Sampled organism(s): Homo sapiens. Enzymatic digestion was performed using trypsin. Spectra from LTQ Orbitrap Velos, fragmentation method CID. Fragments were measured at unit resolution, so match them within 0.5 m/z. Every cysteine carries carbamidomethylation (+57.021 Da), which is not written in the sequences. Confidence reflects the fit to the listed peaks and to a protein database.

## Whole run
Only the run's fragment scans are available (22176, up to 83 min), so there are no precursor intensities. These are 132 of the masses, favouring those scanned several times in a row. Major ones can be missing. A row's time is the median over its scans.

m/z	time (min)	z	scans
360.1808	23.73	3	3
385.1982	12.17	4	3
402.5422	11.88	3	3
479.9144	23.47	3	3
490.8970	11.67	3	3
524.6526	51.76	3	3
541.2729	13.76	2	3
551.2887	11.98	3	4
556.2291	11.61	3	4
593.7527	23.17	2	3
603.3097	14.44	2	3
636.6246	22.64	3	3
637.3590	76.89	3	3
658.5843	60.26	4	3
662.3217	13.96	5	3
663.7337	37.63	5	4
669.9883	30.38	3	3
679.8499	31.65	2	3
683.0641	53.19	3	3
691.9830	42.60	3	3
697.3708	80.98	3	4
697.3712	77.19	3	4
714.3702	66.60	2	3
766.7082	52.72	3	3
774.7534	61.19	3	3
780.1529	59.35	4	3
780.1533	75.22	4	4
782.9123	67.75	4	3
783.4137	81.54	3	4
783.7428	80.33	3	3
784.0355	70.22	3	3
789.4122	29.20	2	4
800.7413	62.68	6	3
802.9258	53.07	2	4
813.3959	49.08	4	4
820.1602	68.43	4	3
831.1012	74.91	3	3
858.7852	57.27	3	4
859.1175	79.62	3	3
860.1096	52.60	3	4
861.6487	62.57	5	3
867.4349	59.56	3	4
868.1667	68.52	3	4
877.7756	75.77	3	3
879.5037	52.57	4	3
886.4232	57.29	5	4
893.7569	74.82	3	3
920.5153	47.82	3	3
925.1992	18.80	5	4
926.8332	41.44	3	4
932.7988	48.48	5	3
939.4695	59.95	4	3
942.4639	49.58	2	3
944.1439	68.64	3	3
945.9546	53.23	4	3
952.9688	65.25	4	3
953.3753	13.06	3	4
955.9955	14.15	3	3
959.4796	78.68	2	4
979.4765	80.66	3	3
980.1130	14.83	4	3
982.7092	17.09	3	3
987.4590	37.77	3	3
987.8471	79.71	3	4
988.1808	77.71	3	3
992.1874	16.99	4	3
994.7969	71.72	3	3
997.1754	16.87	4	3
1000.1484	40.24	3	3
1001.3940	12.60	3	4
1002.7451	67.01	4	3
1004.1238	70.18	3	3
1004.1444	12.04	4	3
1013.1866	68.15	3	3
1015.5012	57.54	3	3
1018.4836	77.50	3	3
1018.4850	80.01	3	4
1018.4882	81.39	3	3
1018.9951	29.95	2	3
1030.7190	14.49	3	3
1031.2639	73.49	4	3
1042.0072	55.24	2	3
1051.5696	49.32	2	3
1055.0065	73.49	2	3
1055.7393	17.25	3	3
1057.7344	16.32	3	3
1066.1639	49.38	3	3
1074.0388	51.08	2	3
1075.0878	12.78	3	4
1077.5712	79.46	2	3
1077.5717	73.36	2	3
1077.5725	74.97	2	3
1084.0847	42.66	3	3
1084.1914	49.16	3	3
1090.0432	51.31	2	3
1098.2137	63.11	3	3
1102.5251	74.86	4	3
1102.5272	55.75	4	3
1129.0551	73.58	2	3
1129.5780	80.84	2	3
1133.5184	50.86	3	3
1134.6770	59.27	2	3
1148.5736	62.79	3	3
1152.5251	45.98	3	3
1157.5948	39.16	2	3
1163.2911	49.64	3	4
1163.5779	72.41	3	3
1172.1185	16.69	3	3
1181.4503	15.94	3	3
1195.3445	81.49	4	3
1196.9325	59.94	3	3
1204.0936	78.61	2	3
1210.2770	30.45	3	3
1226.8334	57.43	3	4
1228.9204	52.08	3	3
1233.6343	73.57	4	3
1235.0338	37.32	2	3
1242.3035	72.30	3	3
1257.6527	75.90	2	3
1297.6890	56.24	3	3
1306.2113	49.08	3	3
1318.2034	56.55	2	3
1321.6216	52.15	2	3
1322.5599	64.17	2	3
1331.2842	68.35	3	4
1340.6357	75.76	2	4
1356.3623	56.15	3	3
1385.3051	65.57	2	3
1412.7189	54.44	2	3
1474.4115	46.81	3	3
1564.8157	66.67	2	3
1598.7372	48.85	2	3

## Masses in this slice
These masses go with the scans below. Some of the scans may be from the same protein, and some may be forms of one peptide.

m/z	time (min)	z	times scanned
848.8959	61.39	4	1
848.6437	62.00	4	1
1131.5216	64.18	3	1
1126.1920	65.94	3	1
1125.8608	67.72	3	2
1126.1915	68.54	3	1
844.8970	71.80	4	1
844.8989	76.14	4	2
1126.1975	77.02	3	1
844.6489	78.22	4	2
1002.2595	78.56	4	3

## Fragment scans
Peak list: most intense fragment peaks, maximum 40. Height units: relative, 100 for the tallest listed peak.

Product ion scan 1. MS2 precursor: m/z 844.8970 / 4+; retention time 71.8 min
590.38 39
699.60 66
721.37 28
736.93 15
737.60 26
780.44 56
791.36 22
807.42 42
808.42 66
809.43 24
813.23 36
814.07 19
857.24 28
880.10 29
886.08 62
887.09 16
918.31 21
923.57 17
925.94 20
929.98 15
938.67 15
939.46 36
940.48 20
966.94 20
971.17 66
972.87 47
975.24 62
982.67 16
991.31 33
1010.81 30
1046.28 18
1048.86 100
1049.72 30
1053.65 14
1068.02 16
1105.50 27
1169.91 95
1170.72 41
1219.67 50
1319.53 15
Call: GRFPLYNLGFGHN[Deamidated]VDFNFLEVMSMENN[Deamidated]GR (45%); or GRFPLYNLGFGHNVDFN[Deamidated]FLEVMSMENN[Deamidated]GR (20%); or GRFPLYNLGFGHN[Deamidated]VDFNFLEVMSMEN[Deamidated]NGR (10%); or GRFPLYN[Deamidated]LGFGHNVDFNFLEVMSMENN[Deamidated]GR (5%)
Too few site-determining ions to place the modification firmly.
Annotated peaks (first sequence): 590.38 y5+ | 721.37 y6+ | 791.36 y7-NH3+ | 808.42 y7+ | 809.43 y7+ isotope | 857.24 b22+++ | 929.98 b24+++ | 939.46 y8+ | 940.48 y8+ isotope | 972.87 b25+++ | 1105.50 b19++ | 1169.91 b20++ | 1219.67 b21++

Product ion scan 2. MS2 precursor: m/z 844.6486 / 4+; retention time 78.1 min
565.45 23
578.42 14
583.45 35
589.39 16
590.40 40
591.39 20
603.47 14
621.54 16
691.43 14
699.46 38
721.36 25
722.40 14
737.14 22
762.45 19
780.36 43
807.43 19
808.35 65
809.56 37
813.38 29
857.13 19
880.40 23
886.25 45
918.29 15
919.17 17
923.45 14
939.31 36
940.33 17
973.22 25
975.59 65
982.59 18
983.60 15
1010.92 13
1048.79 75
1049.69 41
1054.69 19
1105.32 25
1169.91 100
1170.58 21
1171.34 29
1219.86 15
Call: GRFPLYNLGFGHNVDFNFLEVMSMENN[Deamidated]GR (70%); or GRFPLYNLGFGHNVDFNFLEVMSMEN[Deamidated]NGR (15%)
Too few site-determining ions to place the modification firmly.
Annotated peaks (first sequence): 583.45 b10++ | 590.40 y5+ | 591.39 y5+ isotope | 699.46 b18+++ | 721.36 y6+ | 722.40 y6+ isotope | 780.36 b20+++ | 808.35 y7+ | 813.38 b21+++ | 857.13 b22+++ | 886.25 b23+++ | 918.29 b16++ | 939.31 y8+ | 940.33 y8+ isotope | 1048.79 b18++ | 1105.32 b19++ | 1169.91 b20++

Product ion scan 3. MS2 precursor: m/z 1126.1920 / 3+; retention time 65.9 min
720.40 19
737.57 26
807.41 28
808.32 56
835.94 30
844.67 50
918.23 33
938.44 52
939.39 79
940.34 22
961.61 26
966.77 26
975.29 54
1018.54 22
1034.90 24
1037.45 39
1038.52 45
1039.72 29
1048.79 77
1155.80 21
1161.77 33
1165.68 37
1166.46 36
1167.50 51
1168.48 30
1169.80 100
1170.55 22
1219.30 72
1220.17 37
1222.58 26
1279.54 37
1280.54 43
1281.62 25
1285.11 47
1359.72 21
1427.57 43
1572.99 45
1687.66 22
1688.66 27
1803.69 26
Call: GRFPLYNLGFGHN[Deamidated]VDFNFLEVMSMENN[Deamidated]GR (70%); or GRFPLYNLGFGHNVDFN[Deamidated]FLEVMSMENN[Deamidated]GR (15%)
Too few site-determining ions to place the modification firmly.
Annotated peaks (first sequence): 737.57 b19+++ | 808.32 y7+ | 835.94 b15-H2O++ or y14-H2O++ | 844.67 y14++ or b15++ | 918.23 b16++ | 939.39 y8+ | 940.34 y8+ isotope | 961.61 b8+ | 966.77 b17-H2O++ or b25-H2O+++ | 975.29 b17++ | 1018.54 b9+ | 1038.52 y9+ | 1039.72 y9+ isotope | 1165.68 b10+ | 1167.50 y10+ | 1168.48 y10+ isotope | 1222.58 b11+ | 1280.54 y11+ | 1281.62 y11+ isotope | 1285.11 b22++ | 1359.72 b12+ | 1427.57 y12+ | 1688.66 y14+ or b15+ | 1803.69 y15+

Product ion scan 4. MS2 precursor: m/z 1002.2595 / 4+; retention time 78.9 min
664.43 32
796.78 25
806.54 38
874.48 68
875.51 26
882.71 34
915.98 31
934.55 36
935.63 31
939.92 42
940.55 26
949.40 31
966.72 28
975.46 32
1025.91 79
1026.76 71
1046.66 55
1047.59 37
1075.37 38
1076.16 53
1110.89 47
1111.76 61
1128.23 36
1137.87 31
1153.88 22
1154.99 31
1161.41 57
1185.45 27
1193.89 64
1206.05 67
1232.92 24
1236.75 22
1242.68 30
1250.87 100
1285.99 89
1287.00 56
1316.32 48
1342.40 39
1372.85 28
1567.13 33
Call: GIEILNQVQESLPELSN[Deamidated]HASILIMLTDGDPTEGVTDR (20%); or GIEILN[Deamidated]QVQESLPELSNHASILIMLTDGDPTEGVTDR (20%); or GIEILNQVQ[Deamidated]ESLPELSNHASILIMLTDGDPTEGVTDR (15%); or GIEILNQVQESLPELSNHASILIMLTDGDPTEGVTDR picked at isotope +1 (15%)
Annotated peaks (first sequence): 874.48 y8+ | 875.51 y8+ isotope | 966.72 y18++ | 1046.66 y10+ | 1047.59 y10+ isotope | 1137.87 b21++ | 1161.41 y11+ | 1185.45 b22-H2O++ | 1236.75 y34+++ | 1250.87 b23++ | 1316.32 b24++ | 1372.85 b25++ | 1567.13 b29++

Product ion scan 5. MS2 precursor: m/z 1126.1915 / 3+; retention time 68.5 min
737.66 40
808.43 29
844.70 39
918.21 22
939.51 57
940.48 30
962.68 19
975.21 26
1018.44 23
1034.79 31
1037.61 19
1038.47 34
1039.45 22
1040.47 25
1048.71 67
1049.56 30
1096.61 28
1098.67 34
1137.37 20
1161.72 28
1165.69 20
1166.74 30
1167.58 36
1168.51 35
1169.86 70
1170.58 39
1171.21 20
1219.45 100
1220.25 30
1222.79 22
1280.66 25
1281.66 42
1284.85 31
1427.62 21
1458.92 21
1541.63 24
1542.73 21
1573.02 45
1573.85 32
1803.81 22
Call: GRFPLYNLGFGHN[Deamidated]VDFNFLEVMSMENN[Deamidated]GR (50%); or GRFPLYN[Deamidated]LGFGHNVDFNFLEVMSMENN[Deamidated]GR (25%)
Too few site-determining ions to place the modification firmly.
Annotated peaks (first sequence): 808.43 y7+ | 844.70 y14++ or b15++ | 939.51 y8+ | 940.48 y8+ isotope | 1038.47 y9+ | 1039.45 y9+ isotope | 1040.47 b18-H2O++ or b18-NH3++ | 1096.61 b19-H2O++ | 1165.69 b10+ | 1167.58 y10+ | 1171.21 y20-H2O++ | 1219.45 b21++ | 1222.79 b11+ | 1280.66 y11+ | 1427.62 y12+ | 1458.92 b25++ | 1541.63 y13+ | 1542.73 y13+ isotope | 1803.81 y15+

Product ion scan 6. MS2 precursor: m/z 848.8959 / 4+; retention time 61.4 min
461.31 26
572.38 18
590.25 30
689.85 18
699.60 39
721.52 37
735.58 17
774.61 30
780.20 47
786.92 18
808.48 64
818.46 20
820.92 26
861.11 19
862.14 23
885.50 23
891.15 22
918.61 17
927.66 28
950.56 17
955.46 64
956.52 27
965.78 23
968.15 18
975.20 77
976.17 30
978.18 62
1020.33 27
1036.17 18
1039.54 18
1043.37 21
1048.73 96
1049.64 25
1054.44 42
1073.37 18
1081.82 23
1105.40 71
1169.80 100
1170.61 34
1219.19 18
Call: GRFPLYNLGFGHNVDFNFLEVM[Oxidation]SMEN[Deamidated]NGR picked at isotope +1 (30%); or GRFPLYNLGFGHNVDFN[Deamidated]FLEVM[Oxidation]SMENN[Deamidated]GR (20%); or GRFPLYNLGFGHN[Deamidated]VDFNFLEVM[Oxidation]SMENN[Deamidated]GR (15%); or GRFPLYN[Deamidated]LGFGHNVDFNFLEVM[Oxidation]SMENN[Deamidated]GR (10%)
Annotated peaks (first sequence): 461.31 y4+ | 572.38 y5-H2O+ | 590.25 y5+ | 699.60 b18+++ | 721.52 y6+ | 780.20 b20+++ | 786.92 b14++ | 808.48 y7+ | 955.46 y8+ | 956.52 y8+ isotope | 975.20 b17++ | 978.18 b25+++ | 1048.73 b18++ | 1054.44 y9+ | 1073.37 b28+++ | 1105.40 b19++ | 1169.80 b20++ | 1219.19 b21++

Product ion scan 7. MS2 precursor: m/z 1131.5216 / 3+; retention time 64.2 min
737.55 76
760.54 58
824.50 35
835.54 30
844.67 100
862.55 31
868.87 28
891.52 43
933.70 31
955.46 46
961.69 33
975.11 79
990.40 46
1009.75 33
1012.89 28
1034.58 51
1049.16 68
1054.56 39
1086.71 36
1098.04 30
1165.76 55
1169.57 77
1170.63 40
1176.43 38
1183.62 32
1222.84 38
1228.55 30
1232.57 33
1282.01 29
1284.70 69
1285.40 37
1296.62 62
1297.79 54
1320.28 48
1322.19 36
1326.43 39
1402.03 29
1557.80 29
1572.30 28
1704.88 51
Call: GRFPLYNLGFGHN[Deamidated]VDFNFLEVMSM[Oxidation]ENN[Deamidated]GR (45%); or GRFPLYNLGFGHNVDFN[Deamidated]FLEVMSM[Oxidation]ENN[Deamidated]GR (10%); or GRFPLYNLGFGHN[Deamidated]VDFNFLEVMSM[Oxidation]EN[Deamidated]NGR (10%); or GRFPLYN[Deamidated]LGFGHNVDFNFLEVMSM[Oxidation]ENN[Deamidated]GR (10%)
Too few site-determining ions to place the modification firmly.
Annotated peaks (first sequence): 737.55 y6+ or b19+++ | 824.50 y7+ | 955.46 y8+ | 961.69 b8+ | 1049.16 b18++ | 1054.56 y9+ | 1165.76 b10+ | 1183.62 y10+ | 1222.84 b11+ | 1285.40 b22++ | 1296.62 y11+ | 1297.79 y11+ isotope | 1402.03 b24++ | 1557.80 y13+ | 1572.30 b27-H2O++ | 1704.88 y14+

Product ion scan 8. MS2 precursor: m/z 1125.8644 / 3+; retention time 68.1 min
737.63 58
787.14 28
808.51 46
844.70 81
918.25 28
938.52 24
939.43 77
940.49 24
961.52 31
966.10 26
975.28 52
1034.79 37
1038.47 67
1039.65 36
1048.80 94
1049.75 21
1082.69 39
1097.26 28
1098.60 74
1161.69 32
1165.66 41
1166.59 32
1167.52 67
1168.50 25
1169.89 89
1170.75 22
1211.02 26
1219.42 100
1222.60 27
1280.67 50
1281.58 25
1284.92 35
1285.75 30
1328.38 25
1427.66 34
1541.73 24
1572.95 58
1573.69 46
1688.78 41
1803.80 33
Call: GRFPLYNLGFGHNVDFNFLEVMSMENN[Deamidated]GR (70%); or GRFPLYNLGFGHNVDFNFLEVMSMEN[Deamidated]NGR (20%)
Too few site-determining ions to place the modification firmly.
Annotated peaks (first sequence): 737.63 b13++ or y19+++ | 787.14 b14++ | 808.51 y7+ | 844.70 b15++ | 918.25 b16++ | 939.43 y8+ | 940.49 y8+ isotope | 961.52 b8+ | 966.10 b17-H2O++ | 975.28 b17++ | 1038.47 y9+ | 1039.65 y9+ isotope | 1048.80 b18++ | 1097.26 y19-H2O++ | 1165.66 b10+ | 1166.59 b10+ isotope | 1167.52 y10+ | 1168.50 y10+ isotope | 1169.89 b20++ | 1219.42 b21++ | 1222.60 b11+ | 1280.67 y11+ | 1281.58 y11+ isotope | 1284.92 b22++ | 1328.38 b23++ | 1427.66 y12+ | 1541.73 y13+ | 1572.95 b27++ or b14+ | 1688.78 y14+ | 1803.80 y15+

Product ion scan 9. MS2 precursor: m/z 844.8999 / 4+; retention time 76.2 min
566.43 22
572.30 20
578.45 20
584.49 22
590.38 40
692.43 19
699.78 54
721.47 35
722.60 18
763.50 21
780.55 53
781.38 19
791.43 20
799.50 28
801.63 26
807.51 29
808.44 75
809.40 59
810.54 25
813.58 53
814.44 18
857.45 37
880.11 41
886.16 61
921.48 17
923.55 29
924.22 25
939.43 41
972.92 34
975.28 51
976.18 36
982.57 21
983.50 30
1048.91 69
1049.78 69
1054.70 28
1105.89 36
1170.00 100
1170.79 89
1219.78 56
Call: GRFPLYNLGFGHN[Deamidated]VDFNFLEVMSMENN[Deamidated]GR (25%); or GRFPLYNLGFGHNVDFN[Deamidated]FLEVMSMENN[Deamidated]GR (20%); or GRFPLYNLGFGHNVDFNFLEVMSMENN[Deamidated]GR picked at isotope +1 (10%); or GRFPLYN[Deamidated]LGFGHNVDFNFLEVMSMENN[Deamidated]GR (10%)
Annotated peaks (first sequence): 572.30 y5-H2O+ | 584.49 y10++ | 590.38 y5+ | 721.47 y6+ | 722.60 y6+ isotope | 780.55 b20+++ | 791.43 y7-NH3+ | 808.44 y7+ | 813.58 b21+++ | 857.45 b22+++ | 921.48 y8-H2O+ | 939.43 y8+ | 1048.91 b18++ | 1105.89 b19++ | 1170.00 b20++ | 1219.78 b21++

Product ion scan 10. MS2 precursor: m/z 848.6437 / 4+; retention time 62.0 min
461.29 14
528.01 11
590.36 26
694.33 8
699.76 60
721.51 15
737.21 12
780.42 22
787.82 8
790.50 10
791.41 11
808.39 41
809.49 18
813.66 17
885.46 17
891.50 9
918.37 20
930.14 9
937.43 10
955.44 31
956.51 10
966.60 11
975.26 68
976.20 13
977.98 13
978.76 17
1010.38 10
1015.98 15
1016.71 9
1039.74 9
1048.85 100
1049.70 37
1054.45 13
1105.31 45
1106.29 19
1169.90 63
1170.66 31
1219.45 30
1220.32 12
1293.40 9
Call: GRFPLYNLGFGHNVDFNFLEVM[Oxidation]SMENN[Deamidated]GR (75%); or GRFPLYNLGFGHNVDFNFLEVM[Oxidation]SMEN[Deamidated]NGR (15%)
Too few site-determining ions to place the modification firmly.
Annotated peaks (first sequence): 461.29 y4+ | 528.01 y9++ | 590.36 y5+ | 699.76 b18+++ | 780.42 b20+++ | 791.41 y7-NH3+ | 808.39 y7+ | 809.49 y7+ isotope | 891.50 b23+++ | 918.37 b16++ | 937.43 y8-H2O+ | 955.44 y8+ | 956.51 y8+ isotope | 975.26 b17++ | 977.98 b25+++ | 1015.98 b26+++ | 1039.74 b18-H2O++ | 1048.85 b18++ | 1054.45 y9+ | 1105.31 b19++ | 1169.90 b20++ | 1219.45 b21++

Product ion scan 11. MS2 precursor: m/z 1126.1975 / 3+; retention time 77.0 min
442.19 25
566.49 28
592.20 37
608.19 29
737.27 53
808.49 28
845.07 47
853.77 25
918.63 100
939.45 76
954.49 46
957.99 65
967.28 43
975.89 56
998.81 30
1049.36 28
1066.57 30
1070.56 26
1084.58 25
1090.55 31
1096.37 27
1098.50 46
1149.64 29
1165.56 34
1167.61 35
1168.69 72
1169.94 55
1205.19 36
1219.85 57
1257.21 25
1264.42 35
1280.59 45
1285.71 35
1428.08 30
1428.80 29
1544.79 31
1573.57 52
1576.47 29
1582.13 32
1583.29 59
Call: GRFPLYNLGFGHNVDFN[Deamidated]FLEVMSMENN[Deamidated]GR (40%); or GRFPLYN[Deamidated]LGFGHNVDFNFLEVMSMENN[Deamidated]GR (15%); or GRFPLYNLGFGHN[Deamidated]VDFNFLEVMSMENN[Deamidated]GR (10%); or GRFPLYNLGFGHNVDFNFLEVMSMEN[Deamidated]NGR picked at isotope +1 (5%)
Annotated peaks (first sequence): 808.49 y7+ | 939.45 y8+ | 975.89 b17++ | 1049.36 b18++ or b27+++ | 1149.64 y10-H2O+ | 1165.56 b10+ | 1167.61 y10+ | 1169.94 b20++ | 1219.85 b21++ | 1280.59 y11+ | 1573.57 b27++ | 1582.13 y27++

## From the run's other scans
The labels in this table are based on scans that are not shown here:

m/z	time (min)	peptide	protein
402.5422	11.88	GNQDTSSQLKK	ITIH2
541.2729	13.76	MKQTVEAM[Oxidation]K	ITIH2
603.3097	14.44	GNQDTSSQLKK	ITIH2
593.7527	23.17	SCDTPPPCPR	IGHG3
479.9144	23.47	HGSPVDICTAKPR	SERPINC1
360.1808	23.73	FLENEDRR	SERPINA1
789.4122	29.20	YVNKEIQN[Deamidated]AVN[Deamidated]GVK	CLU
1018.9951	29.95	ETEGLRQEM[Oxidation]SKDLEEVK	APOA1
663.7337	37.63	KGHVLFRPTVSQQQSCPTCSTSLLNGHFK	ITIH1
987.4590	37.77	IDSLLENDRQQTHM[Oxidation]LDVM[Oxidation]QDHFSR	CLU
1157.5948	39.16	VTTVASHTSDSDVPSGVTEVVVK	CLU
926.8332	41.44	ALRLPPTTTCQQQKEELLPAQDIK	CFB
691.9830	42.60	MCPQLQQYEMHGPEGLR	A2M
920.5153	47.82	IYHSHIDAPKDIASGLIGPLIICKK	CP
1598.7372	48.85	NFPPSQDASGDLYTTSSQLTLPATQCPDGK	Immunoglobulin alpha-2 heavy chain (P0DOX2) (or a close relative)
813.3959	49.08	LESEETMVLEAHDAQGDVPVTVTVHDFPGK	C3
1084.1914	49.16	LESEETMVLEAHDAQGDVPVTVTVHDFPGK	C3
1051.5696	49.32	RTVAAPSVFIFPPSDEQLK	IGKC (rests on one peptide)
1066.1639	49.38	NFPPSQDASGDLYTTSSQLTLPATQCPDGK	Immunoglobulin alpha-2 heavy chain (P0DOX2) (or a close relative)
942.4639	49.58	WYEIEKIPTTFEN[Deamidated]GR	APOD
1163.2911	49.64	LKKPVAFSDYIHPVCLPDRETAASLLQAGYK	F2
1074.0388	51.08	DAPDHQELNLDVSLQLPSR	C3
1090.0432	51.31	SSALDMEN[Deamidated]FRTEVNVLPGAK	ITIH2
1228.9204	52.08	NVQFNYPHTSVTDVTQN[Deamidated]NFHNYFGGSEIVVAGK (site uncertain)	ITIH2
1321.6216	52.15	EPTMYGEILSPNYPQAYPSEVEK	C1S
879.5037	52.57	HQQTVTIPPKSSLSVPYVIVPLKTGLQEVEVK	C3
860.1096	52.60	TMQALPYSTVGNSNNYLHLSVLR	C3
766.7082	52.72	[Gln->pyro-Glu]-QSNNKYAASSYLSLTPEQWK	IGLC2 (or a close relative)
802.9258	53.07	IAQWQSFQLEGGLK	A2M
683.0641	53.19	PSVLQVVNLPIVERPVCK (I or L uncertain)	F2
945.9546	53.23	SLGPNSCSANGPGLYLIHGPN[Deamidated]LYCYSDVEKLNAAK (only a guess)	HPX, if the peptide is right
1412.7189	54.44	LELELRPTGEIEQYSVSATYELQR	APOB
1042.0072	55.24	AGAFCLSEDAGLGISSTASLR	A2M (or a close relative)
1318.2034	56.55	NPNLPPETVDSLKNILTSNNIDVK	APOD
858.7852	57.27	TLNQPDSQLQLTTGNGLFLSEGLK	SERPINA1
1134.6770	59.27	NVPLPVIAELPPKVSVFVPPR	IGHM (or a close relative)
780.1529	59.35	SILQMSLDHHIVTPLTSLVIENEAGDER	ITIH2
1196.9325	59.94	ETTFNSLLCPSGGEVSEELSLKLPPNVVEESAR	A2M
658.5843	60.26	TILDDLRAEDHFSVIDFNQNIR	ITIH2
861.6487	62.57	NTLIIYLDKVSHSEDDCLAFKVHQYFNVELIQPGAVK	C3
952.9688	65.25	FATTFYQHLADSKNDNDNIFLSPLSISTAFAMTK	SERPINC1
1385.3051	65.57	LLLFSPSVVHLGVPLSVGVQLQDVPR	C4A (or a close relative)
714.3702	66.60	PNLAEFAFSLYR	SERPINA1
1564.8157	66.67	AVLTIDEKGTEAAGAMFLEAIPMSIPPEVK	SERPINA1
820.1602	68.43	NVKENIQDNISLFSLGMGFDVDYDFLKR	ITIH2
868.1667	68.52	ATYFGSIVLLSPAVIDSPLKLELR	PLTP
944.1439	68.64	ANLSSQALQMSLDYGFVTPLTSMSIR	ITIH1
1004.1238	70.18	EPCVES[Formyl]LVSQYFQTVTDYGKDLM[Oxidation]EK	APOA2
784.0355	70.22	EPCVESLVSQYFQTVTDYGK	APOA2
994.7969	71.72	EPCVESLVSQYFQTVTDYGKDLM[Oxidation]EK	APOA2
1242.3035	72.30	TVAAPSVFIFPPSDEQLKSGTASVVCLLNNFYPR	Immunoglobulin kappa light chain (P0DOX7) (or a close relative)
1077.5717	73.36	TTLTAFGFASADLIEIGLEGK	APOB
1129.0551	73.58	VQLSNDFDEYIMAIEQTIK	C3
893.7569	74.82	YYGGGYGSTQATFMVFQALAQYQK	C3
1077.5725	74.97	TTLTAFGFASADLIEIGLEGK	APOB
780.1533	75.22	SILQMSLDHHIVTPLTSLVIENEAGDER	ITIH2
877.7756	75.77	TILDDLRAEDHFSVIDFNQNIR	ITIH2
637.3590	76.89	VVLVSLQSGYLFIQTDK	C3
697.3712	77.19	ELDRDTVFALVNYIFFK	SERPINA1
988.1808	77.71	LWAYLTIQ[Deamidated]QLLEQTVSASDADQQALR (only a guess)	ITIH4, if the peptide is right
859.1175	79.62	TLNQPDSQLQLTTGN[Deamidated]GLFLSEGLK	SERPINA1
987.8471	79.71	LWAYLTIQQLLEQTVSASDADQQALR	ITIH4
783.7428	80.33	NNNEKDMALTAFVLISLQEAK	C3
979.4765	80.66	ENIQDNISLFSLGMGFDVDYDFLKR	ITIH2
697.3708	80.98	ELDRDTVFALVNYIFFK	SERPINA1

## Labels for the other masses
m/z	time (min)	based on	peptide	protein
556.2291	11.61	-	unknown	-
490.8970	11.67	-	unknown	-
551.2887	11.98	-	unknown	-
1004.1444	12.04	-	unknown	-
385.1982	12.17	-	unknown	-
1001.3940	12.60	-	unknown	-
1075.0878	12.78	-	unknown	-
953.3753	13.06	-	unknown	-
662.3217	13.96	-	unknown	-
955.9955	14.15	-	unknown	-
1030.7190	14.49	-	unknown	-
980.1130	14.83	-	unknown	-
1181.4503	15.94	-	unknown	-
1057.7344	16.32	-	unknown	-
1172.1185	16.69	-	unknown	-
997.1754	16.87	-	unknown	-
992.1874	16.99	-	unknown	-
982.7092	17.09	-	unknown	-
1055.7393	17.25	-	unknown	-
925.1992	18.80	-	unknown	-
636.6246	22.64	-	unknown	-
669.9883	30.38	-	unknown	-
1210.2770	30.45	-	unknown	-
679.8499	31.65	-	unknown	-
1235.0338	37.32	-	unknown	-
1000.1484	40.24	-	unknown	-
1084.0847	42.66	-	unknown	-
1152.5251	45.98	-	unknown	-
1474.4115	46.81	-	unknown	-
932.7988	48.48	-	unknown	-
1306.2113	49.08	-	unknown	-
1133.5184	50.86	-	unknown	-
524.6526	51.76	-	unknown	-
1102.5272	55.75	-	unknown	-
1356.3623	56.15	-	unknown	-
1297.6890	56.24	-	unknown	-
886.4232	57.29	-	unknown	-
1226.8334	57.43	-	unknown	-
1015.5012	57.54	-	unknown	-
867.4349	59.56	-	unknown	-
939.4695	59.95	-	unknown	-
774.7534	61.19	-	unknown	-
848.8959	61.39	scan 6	GRFPLYNLGFGHNVDFNFLEVM[Oxidation]SMEN[Deamidated]NGR picked at isotope +1 (only a guess)	ITIH1, if the peptide is right
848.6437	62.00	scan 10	GRFPLYNLGFGHNVDFNFLEVM[Oxidation]SMENN[Deamidated]GR (site uncertain)	ITIH1
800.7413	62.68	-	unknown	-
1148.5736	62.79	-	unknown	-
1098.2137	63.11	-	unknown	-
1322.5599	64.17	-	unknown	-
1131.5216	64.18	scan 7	GRFPLYNLGFGHN[Deamidated]VDFNFLEVMSM[Oxidation]ENN[Deamidated]GR (only a guess)	ITIH1, if the peptide is right
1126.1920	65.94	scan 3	GRFPLYNLGFGHN[Deamidated]VDFNFLEVMSMENN[Deamidated]GR (site uncertain)	ITIH1
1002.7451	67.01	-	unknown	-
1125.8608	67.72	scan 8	GRFPLYNLGFGHNVDFNFLEVMSMENN[Deamidated]GR (site uncertain)	ITIH1
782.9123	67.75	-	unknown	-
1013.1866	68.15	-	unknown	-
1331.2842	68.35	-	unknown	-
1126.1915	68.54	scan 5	GRFPLYNLGFGHN[Deamidated]VDFNFLEVMSMENN[Deamidated]GR (uncertain)	ITIH1, if the peptide is right
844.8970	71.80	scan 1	GRFPLYNLGFGHN[Deamidated]VDFNFLEVMSMENN[Deamidated]GR (only a guess)	ITIH1, if the peptide is right
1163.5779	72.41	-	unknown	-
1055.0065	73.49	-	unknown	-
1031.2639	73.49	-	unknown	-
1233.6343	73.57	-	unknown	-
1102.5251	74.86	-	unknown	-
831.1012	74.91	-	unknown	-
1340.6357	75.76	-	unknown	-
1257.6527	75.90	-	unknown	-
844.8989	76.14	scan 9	GRFPLYNLGFGHN[Deamidated]VDFNFLEVMSMENN[Deamidated]GR (only a guess)	ITIH1, if the peptide is right
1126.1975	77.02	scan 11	GRFPLYNLGFGHNVDFN[Deamidated]FLEVMSMENN[Deamidated]GR (only a guess)	ITIH1, if the peptide is right
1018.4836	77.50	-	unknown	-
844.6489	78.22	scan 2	GRFPLYNLGFGHNVDFNFLEVMSMENN[Deamidated]GR (site uncertain)	ITIH1
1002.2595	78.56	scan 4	GIEILNQVQESLPELSN[Deamidated]HASILIMLTDGDPTEGVTDR (only a guess)	ITIH1, if the peptide is right
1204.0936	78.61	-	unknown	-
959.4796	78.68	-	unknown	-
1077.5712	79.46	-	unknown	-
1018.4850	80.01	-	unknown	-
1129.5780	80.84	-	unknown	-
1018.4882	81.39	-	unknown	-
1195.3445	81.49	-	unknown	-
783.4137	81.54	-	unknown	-